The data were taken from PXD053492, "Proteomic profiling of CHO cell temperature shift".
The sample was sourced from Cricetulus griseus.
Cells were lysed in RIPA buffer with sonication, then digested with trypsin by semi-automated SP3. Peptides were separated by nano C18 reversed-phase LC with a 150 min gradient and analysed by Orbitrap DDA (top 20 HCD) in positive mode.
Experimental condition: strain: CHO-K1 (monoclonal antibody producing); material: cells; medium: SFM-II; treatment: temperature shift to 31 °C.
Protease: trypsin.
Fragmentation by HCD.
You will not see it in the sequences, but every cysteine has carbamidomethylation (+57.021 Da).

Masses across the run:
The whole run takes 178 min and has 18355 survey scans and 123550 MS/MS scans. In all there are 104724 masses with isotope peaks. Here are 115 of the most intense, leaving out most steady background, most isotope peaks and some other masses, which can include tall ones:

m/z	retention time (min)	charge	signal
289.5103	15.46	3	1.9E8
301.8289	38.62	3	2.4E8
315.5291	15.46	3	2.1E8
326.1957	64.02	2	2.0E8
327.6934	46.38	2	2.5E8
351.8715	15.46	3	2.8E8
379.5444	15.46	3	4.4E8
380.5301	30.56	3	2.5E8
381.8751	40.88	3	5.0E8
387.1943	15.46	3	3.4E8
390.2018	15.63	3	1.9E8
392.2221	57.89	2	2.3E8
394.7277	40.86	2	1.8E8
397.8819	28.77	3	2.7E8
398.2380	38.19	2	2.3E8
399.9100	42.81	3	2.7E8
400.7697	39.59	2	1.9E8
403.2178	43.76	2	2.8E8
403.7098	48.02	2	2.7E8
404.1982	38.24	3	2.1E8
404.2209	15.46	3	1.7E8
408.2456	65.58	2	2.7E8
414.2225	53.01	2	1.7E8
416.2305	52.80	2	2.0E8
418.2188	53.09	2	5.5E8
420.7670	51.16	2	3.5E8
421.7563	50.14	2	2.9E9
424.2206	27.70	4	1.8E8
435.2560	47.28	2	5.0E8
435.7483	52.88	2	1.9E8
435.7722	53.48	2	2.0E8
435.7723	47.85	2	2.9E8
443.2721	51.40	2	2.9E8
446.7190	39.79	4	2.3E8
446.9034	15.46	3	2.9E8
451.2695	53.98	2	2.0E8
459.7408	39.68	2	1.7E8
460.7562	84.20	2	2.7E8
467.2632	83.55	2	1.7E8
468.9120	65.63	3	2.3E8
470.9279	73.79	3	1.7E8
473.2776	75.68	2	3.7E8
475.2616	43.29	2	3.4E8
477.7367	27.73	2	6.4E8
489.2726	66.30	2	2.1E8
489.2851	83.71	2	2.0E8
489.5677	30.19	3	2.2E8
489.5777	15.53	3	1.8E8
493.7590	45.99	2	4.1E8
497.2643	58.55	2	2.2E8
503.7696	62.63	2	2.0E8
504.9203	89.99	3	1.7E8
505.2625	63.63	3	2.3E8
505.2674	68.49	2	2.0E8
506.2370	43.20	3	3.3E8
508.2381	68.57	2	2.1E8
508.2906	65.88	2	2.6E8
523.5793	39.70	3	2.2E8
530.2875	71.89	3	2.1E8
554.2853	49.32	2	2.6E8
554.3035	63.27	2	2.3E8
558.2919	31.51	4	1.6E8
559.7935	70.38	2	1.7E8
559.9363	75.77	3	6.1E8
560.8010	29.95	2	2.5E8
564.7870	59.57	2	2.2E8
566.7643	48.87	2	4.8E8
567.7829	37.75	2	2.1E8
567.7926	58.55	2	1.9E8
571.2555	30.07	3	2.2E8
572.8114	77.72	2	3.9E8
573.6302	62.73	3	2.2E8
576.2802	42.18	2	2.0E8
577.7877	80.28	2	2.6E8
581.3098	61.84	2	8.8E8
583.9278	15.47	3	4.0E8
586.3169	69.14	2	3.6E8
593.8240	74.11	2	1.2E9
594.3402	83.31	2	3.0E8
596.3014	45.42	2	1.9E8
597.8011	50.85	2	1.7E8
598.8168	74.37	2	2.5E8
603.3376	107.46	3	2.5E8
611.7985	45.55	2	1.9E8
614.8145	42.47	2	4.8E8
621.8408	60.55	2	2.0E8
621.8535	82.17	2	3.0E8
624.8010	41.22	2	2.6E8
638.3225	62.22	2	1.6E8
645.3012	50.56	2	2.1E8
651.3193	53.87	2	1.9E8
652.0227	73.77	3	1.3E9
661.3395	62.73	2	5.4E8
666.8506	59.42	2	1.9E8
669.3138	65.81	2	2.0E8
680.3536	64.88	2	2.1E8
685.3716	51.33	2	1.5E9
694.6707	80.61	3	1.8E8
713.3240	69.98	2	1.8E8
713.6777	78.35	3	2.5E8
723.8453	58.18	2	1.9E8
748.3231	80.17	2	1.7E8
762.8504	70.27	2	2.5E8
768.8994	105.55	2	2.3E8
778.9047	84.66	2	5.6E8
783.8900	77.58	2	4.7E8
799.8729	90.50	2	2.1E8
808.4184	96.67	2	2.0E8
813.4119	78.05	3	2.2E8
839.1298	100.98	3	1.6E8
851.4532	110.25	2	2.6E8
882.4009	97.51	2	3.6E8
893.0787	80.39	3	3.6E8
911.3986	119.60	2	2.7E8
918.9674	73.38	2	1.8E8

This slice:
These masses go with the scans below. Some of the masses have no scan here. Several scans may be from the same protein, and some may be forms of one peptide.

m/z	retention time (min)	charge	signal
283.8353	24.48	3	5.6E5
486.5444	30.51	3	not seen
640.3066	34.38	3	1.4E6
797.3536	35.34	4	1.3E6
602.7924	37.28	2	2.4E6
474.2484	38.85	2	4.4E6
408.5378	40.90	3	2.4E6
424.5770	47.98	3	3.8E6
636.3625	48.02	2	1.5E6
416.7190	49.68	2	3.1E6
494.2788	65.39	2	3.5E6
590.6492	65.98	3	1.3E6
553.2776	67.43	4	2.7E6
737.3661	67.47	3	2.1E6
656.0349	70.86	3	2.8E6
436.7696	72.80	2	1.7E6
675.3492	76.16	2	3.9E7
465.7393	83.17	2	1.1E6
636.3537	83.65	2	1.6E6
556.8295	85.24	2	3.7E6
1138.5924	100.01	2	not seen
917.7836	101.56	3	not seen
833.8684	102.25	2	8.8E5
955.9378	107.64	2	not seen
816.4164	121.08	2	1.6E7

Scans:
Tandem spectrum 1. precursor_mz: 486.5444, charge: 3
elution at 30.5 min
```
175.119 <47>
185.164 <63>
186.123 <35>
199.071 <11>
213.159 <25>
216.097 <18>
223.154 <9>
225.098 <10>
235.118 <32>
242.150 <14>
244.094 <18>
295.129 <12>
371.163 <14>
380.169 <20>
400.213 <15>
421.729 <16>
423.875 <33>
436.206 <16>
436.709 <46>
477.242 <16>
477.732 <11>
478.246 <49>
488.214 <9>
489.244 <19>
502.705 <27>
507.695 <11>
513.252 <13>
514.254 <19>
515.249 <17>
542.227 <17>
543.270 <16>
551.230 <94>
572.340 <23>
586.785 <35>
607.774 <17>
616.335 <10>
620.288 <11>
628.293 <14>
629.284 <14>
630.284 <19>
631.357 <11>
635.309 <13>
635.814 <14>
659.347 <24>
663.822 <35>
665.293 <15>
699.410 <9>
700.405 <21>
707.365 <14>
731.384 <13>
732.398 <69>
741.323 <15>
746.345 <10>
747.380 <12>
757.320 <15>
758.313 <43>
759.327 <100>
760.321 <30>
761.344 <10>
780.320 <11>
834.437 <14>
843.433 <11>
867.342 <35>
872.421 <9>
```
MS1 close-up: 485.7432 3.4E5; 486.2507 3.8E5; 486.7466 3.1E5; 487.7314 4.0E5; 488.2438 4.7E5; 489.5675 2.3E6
Assigned peaks:
mz,ion
175.12,y1 +R
620.29,y5
780.32,y6 +C
867.34,y7 +S
502.71,y8++ +H
551.23,y9++ +P
607.77,y10++ +I
244.09,b2 +NE
542.23,y9-H2O++
216.10,a2
477.24,int EIPH
Interpretation: NEIPHSCGEVCR 99%

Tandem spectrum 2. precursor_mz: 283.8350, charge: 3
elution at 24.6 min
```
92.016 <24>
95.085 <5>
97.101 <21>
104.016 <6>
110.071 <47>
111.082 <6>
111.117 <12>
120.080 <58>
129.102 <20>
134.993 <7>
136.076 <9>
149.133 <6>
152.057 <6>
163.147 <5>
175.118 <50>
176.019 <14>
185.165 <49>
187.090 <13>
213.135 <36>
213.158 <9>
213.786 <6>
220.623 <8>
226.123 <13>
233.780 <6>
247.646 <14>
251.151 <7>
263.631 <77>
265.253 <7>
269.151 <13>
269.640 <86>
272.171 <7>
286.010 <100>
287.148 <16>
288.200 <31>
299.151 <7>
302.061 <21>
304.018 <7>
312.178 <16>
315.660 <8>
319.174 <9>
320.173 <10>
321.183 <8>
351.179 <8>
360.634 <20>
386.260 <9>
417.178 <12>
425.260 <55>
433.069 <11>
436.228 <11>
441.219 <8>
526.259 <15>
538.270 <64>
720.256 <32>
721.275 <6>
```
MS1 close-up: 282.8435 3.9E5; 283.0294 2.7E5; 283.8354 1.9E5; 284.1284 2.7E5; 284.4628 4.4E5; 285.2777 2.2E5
Assigned peaks:
mz,ion
175.12,y1 +R
312.18,y2 +H
441.22,y3 +E
538.27,y4 +P
269.64,y4++
319.17,y5++ +V
213.16,b2 +VI
185.17,a2
110.07,immonium H
Interpretation: VIVPEHR 99%

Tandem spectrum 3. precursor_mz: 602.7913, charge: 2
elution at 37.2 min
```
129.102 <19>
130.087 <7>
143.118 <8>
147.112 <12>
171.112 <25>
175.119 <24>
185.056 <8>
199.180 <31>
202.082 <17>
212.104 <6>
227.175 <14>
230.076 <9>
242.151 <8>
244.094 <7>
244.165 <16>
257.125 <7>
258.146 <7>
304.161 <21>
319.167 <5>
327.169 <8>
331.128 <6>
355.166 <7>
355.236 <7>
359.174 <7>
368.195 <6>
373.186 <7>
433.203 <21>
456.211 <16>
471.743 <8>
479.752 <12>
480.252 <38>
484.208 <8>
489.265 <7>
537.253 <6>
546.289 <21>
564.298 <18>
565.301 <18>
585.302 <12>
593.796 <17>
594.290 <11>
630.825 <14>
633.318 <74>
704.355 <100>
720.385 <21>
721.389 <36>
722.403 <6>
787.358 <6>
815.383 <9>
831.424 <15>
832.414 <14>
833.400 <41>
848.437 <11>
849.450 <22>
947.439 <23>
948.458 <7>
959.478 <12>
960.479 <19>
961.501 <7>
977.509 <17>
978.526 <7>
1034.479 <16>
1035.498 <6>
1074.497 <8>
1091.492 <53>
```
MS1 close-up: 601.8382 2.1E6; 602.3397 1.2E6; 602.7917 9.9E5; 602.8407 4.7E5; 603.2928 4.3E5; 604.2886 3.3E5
Assigned peaks:
mz,ion
175.12,y1 +R
304.16,y2 +E
433.20,y3 +E
546.29,y4 +I
633.32,y5 +S
704.36,y6 +A
833.40,y7 +E
947.44,y8 +N
1034.48,y9 +S
1091.49,y10 +G
171.11,b2 +LG
258.15,b3 +S
815.38,y7-H2O
537.25,y10-H2O++
355.17,b4-NH3
484.21,b5-NH3
143.12,a2
593.80,parent-H2O++
202.08,int SN
244.09,int NE
Interpretation: LGSNEASIEER 99%

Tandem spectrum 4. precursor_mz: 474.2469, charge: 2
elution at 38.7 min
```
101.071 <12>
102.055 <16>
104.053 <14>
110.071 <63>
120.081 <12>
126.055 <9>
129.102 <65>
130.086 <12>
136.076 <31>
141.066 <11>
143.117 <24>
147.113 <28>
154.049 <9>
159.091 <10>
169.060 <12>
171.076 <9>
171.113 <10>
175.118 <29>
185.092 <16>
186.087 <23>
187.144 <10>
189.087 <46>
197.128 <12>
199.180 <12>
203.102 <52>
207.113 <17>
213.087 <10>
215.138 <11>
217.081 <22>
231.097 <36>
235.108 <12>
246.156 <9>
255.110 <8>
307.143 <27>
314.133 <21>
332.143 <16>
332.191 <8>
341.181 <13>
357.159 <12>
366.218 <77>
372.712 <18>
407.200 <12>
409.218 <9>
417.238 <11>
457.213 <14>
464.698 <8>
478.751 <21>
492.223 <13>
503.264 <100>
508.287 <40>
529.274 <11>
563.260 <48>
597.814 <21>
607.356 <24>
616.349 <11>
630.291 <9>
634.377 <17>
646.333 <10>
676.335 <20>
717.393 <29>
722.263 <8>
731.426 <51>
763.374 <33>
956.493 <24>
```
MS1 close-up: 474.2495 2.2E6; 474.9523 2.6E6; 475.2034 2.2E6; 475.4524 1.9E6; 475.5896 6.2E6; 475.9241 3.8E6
Assigned peaks:
mz,ion
147.11,y1 +K
307.14,y2 +C
503.26,y4 +PV
616.35,y5 +I
717.39,y6 +T
231.10,b2 +TE
332.14,b3 +T
129.10,y1-H2O
130.09,y1-NH3
213.09,b2-H2O
314.13,b3-H2O
203.10,a2
357.16,int PVC
102.06,immonium E
Interpretation: TETIPVCK 99%

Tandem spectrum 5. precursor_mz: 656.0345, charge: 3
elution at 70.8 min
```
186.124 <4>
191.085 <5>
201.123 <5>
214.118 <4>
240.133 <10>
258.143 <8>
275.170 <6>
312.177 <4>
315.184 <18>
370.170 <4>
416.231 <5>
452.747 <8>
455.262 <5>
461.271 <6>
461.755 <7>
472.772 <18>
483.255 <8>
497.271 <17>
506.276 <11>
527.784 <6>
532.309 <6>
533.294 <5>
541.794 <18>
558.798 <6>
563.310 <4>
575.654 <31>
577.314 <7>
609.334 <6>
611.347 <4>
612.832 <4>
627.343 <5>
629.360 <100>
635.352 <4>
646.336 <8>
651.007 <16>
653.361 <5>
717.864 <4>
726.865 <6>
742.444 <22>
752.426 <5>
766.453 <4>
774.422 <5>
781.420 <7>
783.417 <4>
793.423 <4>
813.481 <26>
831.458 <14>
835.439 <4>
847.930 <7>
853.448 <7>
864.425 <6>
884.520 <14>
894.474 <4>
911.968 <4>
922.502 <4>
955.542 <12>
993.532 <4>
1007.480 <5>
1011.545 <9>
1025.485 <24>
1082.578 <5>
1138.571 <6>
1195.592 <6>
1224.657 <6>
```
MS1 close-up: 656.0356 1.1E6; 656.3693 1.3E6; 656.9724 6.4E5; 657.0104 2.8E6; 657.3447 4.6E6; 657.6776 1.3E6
Assigned peaks:
mz,ion
461.27,y5
532.31,y6 +A
629.36,y7 +P
315.18,y7++
742.44,y8 +L
813.48,y9 +A
884.52,y10 +A
258.14,b2 +EK
483.26,b4 +PQ
653.36,b6 +AV
752.43,b7 +V
1011.55,b10 +TSA
506.28,b10++
1082.58,b11 +A
541.79,b11++
577.31,b12++ +A
1224.66,b13 +A
612.83,b13++
611.35,y7-H2O
240.13,b2-H2O
635.35,b6-H2O
922.50,b9-H2O
461.76,b9-H2O++
993.53,b10-H2O
497.27,b10-H2O++
455.26,a4
201.12,int VT
214.12,int AAA
370.17,int PAGSG
Interpretation: EKPQAVVTSAAAALPAGSGIK 99%
Apparently also in the isolation window: EDLRLPEGDLGKEIEQK, 3+, precursor 657.01. Ions: y2 275.17, b5 627.34, y5 646.34, y7 831.46, b9 1025.49, b10 1138.57, b11 1195.59

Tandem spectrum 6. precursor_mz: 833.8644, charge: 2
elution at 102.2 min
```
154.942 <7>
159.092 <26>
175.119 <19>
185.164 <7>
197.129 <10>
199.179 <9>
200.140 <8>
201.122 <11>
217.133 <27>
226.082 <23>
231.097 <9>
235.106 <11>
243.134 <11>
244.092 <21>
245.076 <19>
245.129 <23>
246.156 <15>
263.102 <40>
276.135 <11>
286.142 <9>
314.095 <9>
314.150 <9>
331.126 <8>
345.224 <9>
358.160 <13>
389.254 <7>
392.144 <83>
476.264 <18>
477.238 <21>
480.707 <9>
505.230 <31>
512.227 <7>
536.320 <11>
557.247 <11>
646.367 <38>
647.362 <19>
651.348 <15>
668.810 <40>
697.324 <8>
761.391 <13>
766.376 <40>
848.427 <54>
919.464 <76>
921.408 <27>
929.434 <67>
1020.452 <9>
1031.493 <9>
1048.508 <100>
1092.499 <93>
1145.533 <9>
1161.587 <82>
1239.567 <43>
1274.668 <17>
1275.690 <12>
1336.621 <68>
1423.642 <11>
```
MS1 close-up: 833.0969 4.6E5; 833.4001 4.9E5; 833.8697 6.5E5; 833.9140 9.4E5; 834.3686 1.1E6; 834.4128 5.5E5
Assigned peaks:
mz,ion
175.12,y1 +R
389.25,y3 +TL
536.32,y4 +F
651.35,y5 +D
766.38,y6 +D
929.43,y7 +Y
1092.50,y8 +Y
1239.57,y9 +F
1336.62,y10 +P
668.81,y10++
1423.64,y11 +S
244.09,b2 +EN
331.13,b3 +S
226.08,b2-H2O
314.10,b3-NH3
477.24,int DFTL
Interpretation: ENSPFYYDDFTLR 90%
Apparently also in the isolation window: FDEILEASDGIMVAR, 2+, precursor 833.41. Ions: y2 246.16, b2 263.10, y3 345.22, b3 392.14, y4 476.26, b4 505.23, y6 646.37, y8 848.43, y9 919.46, b9 1020.45, y10 1048.51, y11 1161.59

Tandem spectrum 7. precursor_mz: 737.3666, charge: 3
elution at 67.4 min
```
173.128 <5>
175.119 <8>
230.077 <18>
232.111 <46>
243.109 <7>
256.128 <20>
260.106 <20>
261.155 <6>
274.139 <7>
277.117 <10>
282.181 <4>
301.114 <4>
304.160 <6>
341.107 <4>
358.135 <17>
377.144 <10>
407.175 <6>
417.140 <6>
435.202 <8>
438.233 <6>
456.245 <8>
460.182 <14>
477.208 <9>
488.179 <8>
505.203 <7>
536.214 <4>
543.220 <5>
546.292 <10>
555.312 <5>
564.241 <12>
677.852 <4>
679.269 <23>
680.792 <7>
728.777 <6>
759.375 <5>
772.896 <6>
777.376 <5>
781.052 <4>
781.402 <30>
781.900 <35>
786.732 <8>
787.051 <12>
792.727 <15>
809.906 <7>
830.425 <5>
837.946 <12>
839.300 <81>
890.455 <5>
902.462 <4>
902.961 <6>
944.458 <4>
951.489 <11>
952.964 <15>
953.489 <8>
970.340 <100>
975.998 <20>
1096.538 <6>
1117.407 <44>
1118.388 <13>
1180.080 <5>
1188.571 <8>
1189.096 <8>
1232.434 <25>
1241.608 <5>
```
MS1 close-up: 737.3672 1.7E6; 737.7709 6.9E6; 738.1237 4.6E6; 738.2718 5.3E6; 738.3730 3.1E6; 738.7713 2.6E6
Assigned peaks:
mz,ion
261.16,y2 +NK
951.49,y8
781.40,y14++
837.95,y15++ +L
902.46,y16++ +E
976.00,y17++ +F
260.11,b2 +CV
407.18,b3 +F
536.21,b4 +E
1241.61,b11-H2O
232.11,a2
781.90,y14++ iso1
902.96,y16++ iso1
Interpretation: CVFELPAENAKPHDVEINK 90%
Apparently also in the isolation window: GANDFMCDEMER, 2+, precursor 737.77. Ions: y1 175.12, b3 243.11, y2 304.16, b4 358.14, y3 435.20, b5 505.20, y4 564.24, y5 679.27, y6 839.30, y7 970.34, y8 1117.41, y9 1232.43

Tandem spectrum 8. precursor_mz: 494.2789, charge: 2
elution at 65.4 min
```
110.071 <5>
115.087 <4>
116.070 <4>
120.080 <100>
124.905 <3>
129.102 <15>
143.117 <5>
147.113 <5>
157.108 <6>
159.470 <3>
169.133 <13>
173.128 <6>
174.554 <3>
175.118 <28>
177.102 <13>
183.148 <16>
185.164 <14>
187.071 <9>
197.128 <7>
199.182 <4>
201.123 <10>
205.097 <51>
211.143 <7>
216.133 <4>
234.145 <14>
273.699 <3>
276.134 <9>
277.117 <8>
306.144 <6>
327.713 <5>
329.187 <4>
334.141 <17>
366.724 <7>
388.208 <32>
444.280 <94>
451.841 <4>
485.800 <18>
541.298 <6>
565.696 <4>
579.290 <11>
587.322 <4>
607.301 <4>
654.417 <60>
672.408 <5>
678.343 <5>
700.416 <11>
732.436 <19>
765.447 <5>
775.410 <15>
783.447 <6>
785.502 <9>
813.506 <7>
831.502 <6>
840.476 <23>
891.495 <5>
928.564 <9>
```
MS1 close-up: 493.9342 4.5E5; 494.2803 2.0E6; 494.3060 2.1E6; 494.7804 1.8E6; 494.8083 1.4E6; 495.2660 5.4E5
Assigned peaks:
mz,ion
147.11,y1 +K
234.15,y2 +S
444.28,y4 +PI
654.42,y6 +PI
327.71,y6++
840.48,y8 +GE
205.10,b2 +FG
334.14,b3 +E
129.10,y1-H2O
216.13,y2-H2O
765.45,y7-H2O
177.10,a2
306.14,a3
173.13,int IS-CO
183.15,int PI-CO
187.07,int GE
201.12,int IS
211.14,int PI
120.08,immonium F
Interpretation: FGEPIPISK 99%

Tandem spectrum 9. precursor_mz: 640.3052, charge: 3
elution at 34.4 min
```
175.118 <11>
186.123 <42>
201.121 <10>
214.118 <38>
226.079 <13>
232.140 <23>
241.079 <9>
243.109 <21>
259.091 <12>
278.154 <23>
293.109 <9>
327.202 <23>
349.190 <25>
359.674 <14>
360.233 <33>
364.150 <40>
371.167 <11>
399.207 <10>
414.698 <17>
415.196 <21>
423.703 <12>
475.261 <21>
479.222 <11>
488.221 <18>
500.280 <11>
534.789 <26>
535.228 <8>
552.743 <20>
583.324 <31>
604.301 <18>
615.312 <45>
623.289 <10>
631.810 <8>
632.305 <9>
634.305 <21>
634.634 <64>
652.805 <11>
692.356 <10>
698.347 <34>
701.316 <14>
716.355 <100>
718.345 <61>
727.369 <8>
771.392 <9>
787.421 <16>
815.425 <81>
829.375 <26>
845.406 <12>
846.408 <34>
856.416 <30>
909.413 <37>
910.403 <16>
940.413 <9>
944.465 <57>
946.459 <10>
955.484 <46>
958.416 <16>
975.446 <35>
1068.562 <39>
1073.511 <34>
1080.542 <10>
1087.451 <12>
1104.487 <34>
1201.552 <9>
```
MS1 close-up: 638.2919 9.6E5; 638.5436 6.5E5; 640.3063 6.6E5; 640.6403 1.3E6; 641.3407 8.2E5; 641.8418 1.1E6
Assigned peaks:
mz,ion
175.12,y1 +R
232.14,y2 +G
360.23,y3 +K
475.26,y4 +D
604.30,y5 +E
718.35,y6 +N
359.67,y6++
846.41,y7 +Q
423.70,y7++
975.45,y8 +E
488.22,y8++
1104.49,y9 +E
552.74,y9++
652.81,y11++ +TV
186.12,b3++ +RTI
500.28,b4 +E
615.31,b5 +D
716.36,b6 +T
815.43,b7 +V
944.47,b8 +E
1073.51,b9 +E
1201.55,b10 +Q
701.32,y6-NH3
829.38,y7-NH3
414.70,y7-H2O++
415.20,y7-NH3++
958.42,y8-NH3
479.22,y8-H2O++
1087.45,y9-NH3
698.35,b6-H2O
399.21,b7-H2O++
634.31,parent-H2O+++
634.63,parent-NH3+++
201.12,int TV
241.08,int EE-H2O
243.11,int QN
259.09,int EE
Interpretation: RTIEDTVEEQNEDKGR 99%

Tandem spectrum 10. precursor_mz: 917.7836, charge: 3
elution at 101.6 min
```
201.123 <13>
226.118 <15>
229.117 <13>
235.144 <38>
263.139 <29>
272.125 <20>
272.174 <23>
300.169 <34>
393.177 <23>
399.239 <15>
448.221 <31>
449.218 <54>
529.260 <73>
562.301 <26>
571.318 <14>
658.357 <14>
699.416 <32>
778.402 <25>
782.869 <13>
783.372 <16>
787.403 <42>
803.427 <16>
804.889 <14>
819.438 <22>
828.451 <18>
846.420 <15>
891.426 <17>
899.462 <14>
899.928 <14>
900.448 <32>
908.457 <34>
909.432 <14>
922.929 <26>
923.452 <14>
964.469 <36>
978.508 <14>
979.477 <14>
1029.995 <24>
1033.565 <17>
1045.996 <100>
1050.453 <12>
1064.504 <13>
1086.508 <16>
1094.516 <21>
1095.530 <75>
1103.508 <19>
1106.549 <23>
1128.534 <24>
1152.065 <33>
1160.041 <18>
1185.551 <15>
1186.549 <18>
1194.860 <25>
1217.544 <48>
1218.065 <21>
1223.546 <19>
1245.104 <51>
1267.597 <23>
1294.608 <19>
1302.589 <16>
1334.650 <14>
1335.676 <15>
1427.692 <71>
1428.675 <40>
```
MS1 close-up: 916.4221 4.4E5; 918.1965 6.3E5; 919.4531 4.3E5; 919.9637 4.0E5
Assigned peaks:
mz,ion
699.42,y6
828.45,y7 +E
1103.51,y9 +CD
1217.54,y10 +N
1427.69,y12 +PL
778.40,y13++ +K
899.93,y15++ +QD
964.47,y16++ +E
1046.00,y17++ +Y
1095.53,y18++ +V
1152.07,y19++ +L
1245.10,y20++ +W
263.14,b2 +YV
449.22,b3 +W
562.30,b4 +L
1086.51,y9-NH3
891.43,y15-NH3++
1064.50,b8-NH3
235.14,a2
201.12,int LS
272.17,int WL-CO
300.17,int WL
399.24,int VWL
Interpretation: YVWLVYEQDKPLNCDEPILSNR 99%

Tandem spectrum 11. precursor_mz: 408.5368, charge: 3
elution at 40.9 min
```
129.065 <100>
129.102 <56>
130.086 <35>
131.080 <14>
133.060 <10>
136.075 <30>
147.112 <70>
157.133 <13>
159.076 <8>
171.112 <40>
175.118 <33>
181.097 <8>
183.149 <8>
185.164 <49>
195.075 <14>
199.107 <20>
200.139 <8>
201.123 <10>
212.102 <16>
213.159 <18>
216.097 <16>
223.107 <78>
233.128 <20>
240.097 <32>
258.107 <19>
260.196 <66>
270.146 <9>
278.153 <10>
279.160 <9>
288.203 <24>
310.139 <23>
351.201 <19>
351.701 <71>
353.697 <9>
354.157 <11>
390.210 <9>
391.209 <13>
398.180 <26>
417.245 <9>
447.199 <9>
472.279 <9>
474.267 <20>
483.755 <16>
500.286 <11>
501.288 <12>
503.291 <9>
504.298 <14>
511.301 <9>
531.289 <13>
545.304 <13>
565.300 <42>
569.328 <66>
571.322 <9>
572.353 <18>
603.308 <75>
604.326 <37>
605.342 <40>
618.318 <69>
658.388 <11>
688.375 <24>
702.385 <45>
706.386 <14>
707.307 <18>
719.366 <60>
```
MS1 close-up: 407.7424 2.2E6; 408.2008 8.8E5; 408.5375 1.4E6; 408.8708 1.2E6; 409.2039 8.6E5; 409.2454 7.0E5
Assigned peaks:
mz,ion
147.11,y1 +K
260.20,y2 +I
472.28,y4 +PD
569.33,y5 +P
706.39,y6 +H
353.70,y6++
483.76,y8++ +PY
258.11,b2 +EQ
129.10,y1-H2O
130.09,y1-NH3
688.38,y6-H2O
240.10,b2-H2O
310.14,int PPD
398.18,int PYH
447.20,int HPPD
136.08,immonium Y
Interpretation: EQPYHPPDIK 99%

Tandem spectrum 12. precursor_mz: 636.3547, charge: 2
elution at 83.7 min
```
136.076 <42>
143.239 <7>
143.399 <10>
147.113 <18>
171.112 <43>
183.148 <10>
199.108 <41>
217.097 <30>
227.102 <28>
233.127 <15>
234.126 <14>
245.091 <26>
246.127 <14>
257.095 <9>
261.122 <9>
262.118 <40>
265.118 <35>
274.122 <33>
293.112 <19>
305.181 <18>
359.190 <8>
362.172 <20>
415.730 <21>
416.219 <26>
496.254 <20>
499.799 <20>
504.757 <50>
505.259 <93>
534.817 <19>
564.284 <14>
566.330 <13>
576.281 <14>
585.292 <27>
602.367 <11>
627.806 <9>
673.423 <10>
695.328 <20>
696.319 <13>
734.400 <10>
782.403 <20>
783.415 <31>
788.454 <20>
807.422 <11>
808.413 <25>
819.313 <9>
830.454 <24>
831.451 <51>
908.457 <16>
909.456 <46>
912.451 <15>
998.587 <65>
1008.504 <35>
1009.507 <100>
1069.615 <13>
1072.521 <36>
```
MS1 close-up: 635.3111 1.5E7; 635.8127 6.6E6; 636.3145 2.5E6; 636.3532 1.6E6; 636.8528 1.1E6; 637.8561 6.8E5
Assigned peaks:
mz,ion
147.11,y1 +K
673.42,y6
788.45,y7 +D
998.59,y9 +PI
499.80,y9++
274.12,b2 +LC
246.13,a2
Interpretation: LCPIDITLAQK 90%

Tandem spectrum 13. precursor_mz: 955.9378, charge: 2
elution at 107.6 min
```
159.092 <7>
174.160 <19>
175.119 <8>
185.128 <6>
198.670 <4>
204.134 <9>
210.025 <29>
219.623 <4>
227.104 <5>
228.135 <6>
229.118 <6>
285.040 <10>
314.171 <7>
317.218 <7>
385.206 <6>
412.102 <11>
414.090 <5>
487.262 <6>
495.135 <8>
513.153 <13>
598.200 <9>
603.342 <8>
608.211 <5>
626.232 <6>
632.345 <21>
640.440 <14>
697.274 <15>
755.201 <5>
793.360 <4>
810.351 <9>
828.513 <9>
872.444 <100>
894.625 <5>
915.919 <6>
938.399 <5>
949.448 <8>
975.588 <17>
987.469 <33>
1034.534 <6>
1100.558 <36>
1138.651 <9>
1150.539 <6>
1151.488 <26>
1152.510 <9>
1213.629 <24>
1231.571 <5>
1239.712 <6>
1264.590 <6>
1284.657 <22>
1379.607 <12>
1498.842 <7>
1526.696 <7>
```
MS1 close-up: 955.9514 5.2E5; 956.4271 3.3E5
Assigned peaks:
mz,ion
175.12,y1 +R
632.35,y5
949.45,y8 +DSD
1151.49,y10 +SD
1264.59,y11 +I
1379.61,y12 +D
1526.70,y13 +F
185.13,b2 +LA
314.17,b3 +E
385.21,b4 +A
Interpretation: LAEAFDISDDSDPFNVR 99%

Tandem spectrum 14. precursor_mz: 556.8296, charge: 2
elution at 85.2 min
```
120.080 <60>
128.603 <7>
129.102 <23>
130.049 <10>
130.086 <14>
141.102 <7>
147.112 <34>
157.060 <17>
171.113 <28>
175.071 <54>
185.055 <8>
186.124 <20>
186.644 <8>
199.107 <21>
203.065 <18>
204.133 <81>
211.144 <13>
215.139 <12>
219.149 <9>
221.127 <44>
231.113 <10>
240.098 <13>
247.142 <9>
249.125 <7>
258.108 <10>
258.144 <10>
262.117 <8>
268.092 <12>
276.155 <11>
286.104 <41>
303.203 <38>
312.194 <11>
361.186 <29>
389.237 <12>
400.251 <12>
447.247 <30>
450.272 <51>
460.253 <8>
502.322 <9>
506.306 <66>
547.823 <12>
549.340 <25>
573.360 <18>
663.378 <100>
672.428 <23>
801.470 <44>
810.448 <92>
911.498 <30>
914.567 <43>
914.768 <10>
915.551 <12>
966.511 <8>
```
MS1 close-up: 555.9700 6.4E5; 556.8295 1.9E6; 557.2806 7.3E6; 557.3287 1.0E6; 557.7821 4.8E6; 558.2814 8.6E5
Assigned peaks:
mz,ion
147.11,y1 +K
276.16,y2 +E
389.24,y3 +L
502.32,y4 +L
573.36,y5 +A
672.43,y6 +V
801.47,y7 +E
506.31,y9++ +PL
199.11,b2 +TP
312.19,b3 +L
129.10,y1-H2O
130.09,y1-NH3
258.14,y2-H2O
171.11,a2
547.82,parent-H2O++
Interpretation: TPLEVALLEK 99%
Apparently also in the isolation window: DSTFNVFVGK, 2+, precursor 557.28. Ions: b2 203.07, y2 204.13, y3 303.20, y4 450.27, y5 549.34, y6 663.38, y7 810.45, y8 911.50

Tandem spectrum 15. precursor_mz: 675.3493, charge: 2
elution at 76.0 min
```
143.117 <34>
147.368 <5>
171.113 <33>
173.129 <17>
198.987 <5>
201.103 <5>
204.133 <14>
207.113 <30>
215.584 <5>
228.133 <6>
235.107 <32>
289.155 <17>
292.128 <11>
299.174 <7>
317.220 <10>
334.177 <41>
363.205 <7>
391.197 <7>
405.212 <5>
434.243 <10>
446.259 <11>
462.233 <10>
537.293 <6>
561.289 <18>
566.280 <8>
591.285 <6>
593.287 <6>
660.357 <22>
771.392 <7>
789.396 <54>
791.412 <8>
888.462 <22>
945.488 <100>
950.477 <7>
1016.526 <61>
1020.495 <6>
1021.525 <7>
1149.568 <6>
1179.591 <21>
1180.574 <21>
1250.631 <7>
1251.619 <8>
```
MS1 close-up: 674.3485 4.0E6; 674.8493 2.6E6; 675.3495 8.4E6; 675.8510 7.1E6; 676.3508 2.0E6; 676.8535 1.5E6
Assigned peaks:
mz,ion
204.13,y2 +GK
317.22,y3 +L
446.26,y4 +E
561.29,y5 +D
660.36,y6 +V
789.40,y7 +E
888.46,y8 +V
945.49,y9 +G
1016.53,y10 +A
1179.59,y11 +Y
1250.63,y12 +A
171.11,b2 +VA
334.18,b3 +Y
405.21,b4 +A
462.23,b5 +G
771.39,b8-H2O
143.12,a2
207.11,int AY-CO
228.13,int AGV
235.11,int AY
292.13,int YAG
391.20,int YAGV
Interpretation: VAYAGVEVDELGK 99%

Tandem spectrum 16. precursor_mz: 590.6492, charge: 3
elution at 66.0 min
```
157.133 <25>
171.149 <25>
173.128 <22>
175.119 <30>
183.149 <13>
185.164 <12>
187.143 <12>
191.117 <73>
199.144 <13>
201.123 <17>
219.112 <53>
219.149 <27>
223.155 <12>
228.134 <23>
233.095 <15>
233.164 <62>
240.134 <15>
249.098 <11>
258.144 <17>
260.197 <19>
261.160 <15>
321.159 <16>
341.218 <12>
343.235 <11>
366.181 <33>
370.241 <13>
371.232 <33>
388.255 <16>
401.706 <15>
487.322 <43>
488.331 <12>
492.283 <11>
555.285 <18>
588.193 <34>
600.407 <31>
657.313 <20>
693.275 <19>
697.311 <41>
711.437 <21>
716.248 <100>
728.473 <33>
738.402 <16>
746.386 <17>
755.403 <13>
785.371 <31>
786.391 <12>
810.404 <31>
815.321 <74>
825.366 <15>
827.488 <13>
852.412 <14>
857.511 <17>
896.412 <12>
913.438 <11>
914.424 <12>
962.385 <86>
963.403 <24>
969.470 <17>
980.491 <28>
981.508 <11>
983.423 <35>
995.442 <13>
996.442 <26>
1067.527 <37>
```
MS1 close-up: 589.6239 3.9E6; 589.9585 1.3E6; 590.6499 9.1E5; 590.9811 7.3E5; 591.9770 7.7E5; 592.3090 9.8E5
Assigned peaks:
mz,ion
260.20,y2 +IK
388.26,y3 +Q
487.32,y4 +V
600.41,y5 +I
728.47,y6 +Q
857.51,y7 +E
755.40,y12++
261.16,b2 +FL
657.31,b5 +QHM
785.37,b6 +Q
913.44,b7 +Q
371.23,y3-NH3
711.44,y6-NH3
746.39,y12-H2O++
896.41,b7-NH3
233.16,a2
341.22,int QIV
Interpretation: FLQHMQQEQIVQIK 99%

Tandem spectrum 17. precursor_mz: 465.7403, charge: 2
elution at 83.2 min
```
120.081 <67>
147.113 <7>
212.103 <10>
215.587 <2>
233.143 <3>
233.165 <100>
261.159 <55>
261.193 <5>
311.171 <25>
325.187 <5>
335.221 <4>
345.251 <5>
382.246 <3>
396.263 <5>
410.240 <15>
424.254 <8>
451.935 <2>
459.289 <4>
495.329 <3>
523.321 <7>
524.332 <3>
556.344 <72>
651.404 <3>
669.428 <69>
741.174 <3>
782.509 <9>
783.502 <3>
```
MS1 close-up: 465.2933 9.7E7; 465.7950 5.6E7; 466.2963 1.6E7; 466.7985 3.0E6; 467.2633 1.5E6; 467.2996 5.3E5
Assigned peaks: none
Interpretation: no peptide assigned

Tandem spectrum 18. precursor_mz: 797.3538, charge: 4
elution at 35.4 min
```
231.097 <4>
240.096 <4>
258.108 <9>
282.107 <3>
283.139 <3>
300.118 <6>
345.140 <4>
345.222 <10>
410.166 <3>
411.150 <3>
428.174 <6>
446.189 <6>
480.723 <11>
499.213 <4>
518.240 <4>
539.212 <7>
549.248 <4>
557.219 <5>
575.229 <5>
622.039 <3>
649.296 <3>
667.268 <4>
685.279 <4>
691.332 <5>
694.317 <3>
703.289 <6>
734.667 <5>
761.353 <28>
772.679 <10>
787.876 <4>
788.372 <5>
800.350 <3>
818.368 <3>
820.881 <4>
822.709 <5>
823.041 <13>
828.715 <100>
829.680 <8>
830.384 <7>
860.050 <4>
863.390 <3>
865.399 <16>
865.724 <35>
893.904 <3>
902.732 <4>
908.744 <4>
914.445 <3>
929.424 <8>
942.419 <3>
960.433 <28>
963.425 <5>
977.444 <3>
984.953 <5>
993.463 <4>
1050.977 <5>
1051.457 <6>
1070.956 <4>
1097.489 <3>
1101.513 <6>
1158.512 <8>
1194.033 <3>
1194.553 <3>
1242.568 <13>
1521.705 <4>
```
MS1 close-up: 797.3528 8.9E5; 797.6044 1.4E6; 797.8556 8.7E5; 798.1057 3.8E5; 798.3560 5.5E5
Assigned peaks:
mz,ion
345.22,y3 +GLR
691.33,y7
863.39,y9 +GD
960.43,y10 +P
480.72,y10++
1097.49,y11 +H
549.25,y11++
1521.71,y15
761.35,y15++
893.90,y17++ +QH
929.42,y18++ +A
993.46,y19++ +Q
1050.98,y20++ +D
1101.51,y21++ +T
734.67,y21+++
1158.51,y22++ +N
772.68,y22+++
1194.03,y23++ +A
1242.57,y24++ +P
828.72,y24+++
258.11,b3 +GAE
345.14,b4 +S
446.19,b5 +T
575.23,b6 +E
703.29,b7 +Q
800.35,b8 +P
942.42,y10-H2O
820.88,y16-H2O++
984.95,y19-NH3++
240.10,b3-H2O
428.17,b5-H2O
557.22,b6-H2O
685.28,b7-H2O
231.10,int TE
283.14,int PAN
499.21,int PANTD
Interpretation: GAESTEQPANTDQAQHPQAQHPGDSSGDGLR 99%

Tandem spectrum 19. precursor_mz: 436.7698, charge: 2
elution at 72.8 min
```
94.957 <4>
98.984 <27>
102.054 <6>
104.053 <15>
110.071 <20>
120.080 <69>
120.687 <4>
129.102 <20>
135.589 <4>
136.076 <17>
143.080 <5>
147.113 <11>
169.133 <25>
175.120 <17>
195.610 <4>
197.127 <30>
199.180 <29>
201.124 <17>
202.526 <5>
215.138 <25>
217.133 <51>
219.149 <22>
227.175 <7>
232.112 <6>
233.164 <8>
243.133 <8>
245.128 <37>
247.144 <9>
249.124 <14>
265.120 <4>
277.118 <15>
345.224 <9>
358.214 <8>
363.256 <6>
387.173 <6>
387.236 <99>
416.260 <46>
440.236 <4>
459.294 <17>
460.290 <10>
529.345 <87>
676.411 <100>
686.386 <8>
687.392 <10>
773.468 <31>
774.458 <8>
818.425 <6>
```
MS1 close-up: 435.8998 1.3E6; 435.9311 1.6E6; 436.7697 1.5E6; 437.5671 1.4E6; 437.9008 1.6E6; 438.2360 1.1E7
Assigned peaks:
mz,ion
175.12,y1 +R
345.22,y3 +VA
416.26,y4 +A
529.35,y5 +L
676.41,y6 +F
773.47,y7 +P
387.24,y7++
197.13,b2 +VP
169.13,a2
217.13,int PF-CO
245.13,int PF
358.21,int PFL
120.08,immonium F
Interpretation: VPFLAVAR 99%

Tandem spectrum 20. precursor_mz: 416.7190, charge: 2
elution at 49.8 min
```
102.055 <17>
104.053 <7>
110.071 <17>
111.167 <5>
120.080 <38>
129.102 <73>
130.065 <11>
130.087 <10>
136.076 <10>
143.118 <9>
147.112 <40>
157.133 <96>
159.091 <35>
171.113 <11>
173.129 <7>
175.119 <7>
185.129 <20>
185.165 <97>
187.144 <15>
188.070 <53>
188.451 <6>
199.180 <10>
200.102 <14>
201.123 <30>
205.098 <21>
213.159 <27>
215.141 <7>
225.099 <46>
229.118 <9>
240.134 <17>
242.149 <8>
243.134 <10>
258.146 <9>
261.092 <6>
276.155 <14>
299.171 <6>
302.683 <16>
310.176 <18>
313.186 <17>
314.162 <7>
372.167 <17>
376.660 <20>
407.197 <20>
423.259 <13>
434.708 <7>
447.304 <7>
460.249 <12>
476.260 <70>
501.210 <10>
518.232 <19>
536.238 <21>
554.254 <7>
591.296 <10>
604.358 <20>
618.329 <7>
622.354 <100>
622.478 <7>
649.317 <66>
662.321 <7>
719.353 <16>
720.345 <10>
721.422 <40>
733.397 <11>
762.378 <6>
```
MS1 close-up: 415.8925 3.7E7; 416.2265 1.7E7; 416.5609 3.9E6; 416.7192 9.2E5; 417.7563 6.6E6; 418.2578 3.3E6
Assigned peaks:
mz,ion
175.12,y1 +R
460.25,y4 +GLD
591.30,y5 +M
662.32,y6 +A
719.35,y7 +G
171.11,b2 +LG
242.15,b3 +A
143.12,a2
104.05,immonium M
Interpretation: LGAMGLDR 90%

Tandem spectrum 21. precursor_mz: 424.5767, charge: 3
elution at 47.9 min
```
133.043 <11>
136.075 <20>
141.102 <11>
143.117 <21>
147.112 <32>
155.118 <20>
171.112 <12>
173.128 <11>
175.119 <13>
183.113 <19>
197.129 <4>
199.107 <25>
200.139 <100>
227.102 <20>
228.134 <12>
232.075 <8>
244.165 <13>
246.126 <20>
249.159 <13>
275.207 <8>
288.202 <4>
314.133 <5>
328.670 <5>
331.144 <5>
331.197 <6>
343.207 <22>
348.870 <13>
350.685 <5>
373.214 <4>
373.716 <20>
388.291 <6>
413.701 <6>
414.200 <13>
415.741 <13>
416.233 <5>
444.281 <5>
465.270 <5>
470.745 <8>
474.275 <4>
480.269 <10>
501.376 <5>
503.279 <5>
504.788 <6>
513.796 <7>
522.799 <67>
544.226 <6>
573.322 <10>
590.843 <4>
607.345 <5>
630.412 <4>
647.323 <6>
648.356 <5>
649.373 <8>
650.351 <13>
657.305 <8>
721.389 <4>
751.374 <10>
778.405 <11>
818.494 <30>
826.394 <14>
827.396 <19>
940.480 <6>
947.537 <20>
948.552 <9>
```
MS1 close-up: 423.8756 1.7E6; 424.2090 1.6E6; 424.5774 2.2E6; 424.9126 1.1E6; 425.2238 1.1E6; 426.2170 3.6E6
Assigned peaks:
mz,ion
147.11,y1 +K
275.21,y2 +K
388.29,y3 +L
501.38,y4 +I
630.41,y5 +E
818.49,y7 +ST
947.54,y8 +E
474.28,y8++
522.80,y9++ +P
348.87,y9+++
228.13,b2 +NI
465.27,y8-H2O++
513.80,y9-H2O++
200.14,a2
314.13,int PES
544.23,int PESTE
657.31,int PESTEI
Interpretation: NIPESTEILKK 99%

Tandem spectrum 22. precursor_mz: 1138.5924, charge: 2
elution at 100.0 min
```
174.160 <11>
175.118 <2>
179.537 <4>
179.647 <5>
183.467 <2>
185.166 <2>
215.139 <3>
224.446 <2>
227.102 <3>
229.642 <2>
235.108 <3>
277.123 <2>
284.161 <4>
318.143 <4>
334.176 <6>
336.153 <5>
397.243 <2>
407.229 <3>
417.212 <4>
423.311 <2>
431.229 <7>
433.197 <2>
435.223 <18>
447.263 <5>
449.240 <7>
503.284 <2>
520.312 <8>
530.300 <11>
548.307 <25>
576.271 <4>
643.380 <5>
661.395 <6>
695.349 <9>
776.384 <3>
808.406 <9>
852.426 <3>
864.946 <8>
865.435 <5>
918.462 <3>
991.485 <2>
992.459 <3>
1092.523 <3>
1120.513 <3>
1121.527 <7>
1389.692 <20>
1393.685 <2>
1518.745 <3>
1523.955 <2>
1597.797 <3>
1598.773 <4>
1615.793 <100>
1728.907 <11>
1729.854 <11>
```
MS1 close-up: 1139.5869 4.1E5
Assigned peaks:
mz,ion
175.12,y1 +R
576.27,y5
776.38,y7 +TV
991.49,y9 +SQ
1092.52,y10 +T
1389.69,y13 +PSL
695.35,y13++
1518.75,y14 +E
1615.79,y15 +P
808.41,y15++
1728.91,y16 +I
864.95,y16++
215.14,b2 +IT
449.24,b4 +SF
548.31,b5 +V
661.40,b6 +I
1597.80,y15-H2O
1598.77,y15-NH3
284.16,b3-H2O
431.23,b4-H2O
530.30,b5-H2O
643.38,b6-H2O
520.31,a5
227.10,int PE
235.11,int SF
318.14,int TSF-H2O
334.18,int SFV
336.15,int TSF
435.22,int TSFV
447.26,int SFVI
Interpretation: ITSFVIPEPSLTSQTVQEGSR 99%

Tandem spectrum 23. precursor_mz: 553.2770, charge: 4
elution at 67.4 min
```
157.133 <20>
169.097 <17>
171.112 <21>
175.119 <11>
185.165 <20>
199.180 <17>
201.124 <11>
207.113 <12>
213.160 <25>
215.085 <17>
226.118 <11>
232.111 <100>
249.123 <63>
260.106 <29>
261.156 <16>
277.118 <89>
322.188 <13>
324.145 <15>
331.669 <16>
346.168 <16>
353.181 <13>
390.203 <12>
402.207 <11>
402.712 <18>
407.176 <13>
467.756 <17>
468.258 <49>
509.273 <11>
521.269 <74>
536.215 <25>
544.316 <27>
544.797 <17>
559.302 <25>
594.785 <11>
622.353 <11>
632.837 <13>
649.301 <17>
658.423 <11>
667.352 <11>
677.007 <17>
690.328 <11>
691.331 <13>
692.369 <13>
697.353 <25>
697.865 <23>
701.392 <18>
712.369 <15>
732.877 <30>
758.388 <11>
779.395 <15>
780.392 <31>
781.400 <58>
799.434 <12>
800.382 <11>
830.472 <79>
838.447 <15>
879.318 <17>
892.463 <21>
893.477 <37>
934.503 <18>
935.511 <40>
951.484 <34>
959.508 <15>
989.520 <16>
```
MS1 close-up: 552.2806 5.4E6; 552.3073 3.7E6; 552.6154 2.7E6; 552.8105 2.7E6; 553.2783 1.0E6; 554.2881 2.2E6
The same neutral mass as scan 7, at another charge and at about the same time. Shared peaks include that scan's b2, b3, b4, y2, y8 and y14++.
Assigned peaks:
mz,ion
261.16,y2 +NK
951.48,y8
632.84,y11++ +NAK
697.35,y12++ +E
732.88,y13++ +A
781.40,y14++ +P
521.27,y14+++
260.11,b2 +CV
407.18,b3 +F
536.22,b4 +E
649.30,b5 +L
232.11,a2
390.20,int FEL
Interpretation: CVFELPAENAKPHDVEINK 99%

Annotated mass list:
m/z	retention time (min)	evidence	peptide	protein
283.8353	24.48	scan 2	VIVPEHR	Lacc1
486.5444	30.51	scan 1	NEIPHSCGEVCR	Nfx1
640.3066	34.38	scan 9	RTIEDTVEEQNEDKGR	Lig1
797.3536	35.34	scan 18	GAESTEQPANTDQAQHPQAQHPGDSSGDGLR	Homocysteine-responsive endoplasmic reticulum-resident ubiquitin-like domain member 1 protein (G3HIK3)
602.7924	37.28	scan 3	LGSNEASIEER	Wdr43
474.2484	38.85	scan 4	TETIPVCK	Lig1
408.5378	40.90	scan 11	EQPYHPPDIK	Eukaryotic translation initiation factor 2D (G3HAZ8)
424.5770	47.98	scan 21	NIPESTEILKK	Psmg1
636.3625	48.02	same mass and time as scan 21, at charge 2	NIPESTEILKK	Psmg1
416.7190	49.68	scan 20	LGAMGLDR	Wdr43
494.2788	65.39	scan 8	FGEPIPISK	Fah
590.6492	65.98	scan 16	FLQHMQQEQIVQIK	Eukaryotic translation initiation factor 2D (G3HAZ8)
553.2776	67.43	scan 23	CVFELPAENAKPHDVEINK	Vapb
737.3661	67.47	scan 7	CVFELPAENAKPHDVEINK	Vapb
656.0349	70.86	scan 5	EKPQAVVTSAAAALPAGSGIK	Craniofacial development protein 1 (G3I4P0)
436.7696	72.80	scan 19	VPFLAVAR	Lig1
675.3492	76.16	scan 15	VAYAGVEVDELGK	Pebp1
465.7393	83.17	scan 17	unknown	-
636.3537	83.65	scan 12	LCPIDITLAQK	Eukaryotic translation initiation factor 2D (G3HAZ8)
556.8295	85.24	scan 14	TPLEVALLEK	Psmg1
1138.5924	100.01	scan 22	ITSFVIPEPSLTSQTVQEGSR	Eukaryotic translation initiation factor 2D (G3HAZ8)
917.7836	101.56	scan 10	YVWLVYEQDKPLNCDEPILSNR	Pebp1
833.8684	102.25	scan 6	ENSPFYYDDFTLR	FXYD domain-containing ion transport regulator (A0A9J7GIW8)
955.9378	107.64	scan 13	LAEAFDISDDSDPFNVR	Nfx1
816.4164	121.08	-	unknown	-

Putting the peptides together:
- Scans 1 and 13: 2 peptides of Transcriptional repressor NF-X1 (Nfx1, A0A9J7GNB4). These scans cover residues 434-445 and 960-976 of its 1120 residues.
- Scans 3 and 20: 2 peptides of WD repeat-containing protein 43 (Wdr43, A0A8C2QNL9). These scans cover residues 431-449 of its 679 residues.
- Scans 4, 9 and 19: 3 peptides of DNA ligase (Lig1, A0A8C2LMD6). These scans cover residues 146-161, 211-218 and 299-306 of its 931 residues.
- Scans 10 and 15: 2 peptides of Phosphatidylethanolamine-binding protein 1 (Pebp1, A0A8C2MPJ6). These scans cover residues 27-39 and 140-161 of its 207 residues.
- Scans 11, 12, 16 and 22: 4 peptides of Eukaryotic translation initiation factor 2D (I79_007610, G3HAZ8). These scans cover residues 327-340, 359-389 and 495-505 of its 590 residues.
- Scans 14 and 21: 2 peptides of Proteasome assembly chaperone 1 (Psmg1, G3I054). These scans cover residues 57-66 and 266-276 of its 289 residues.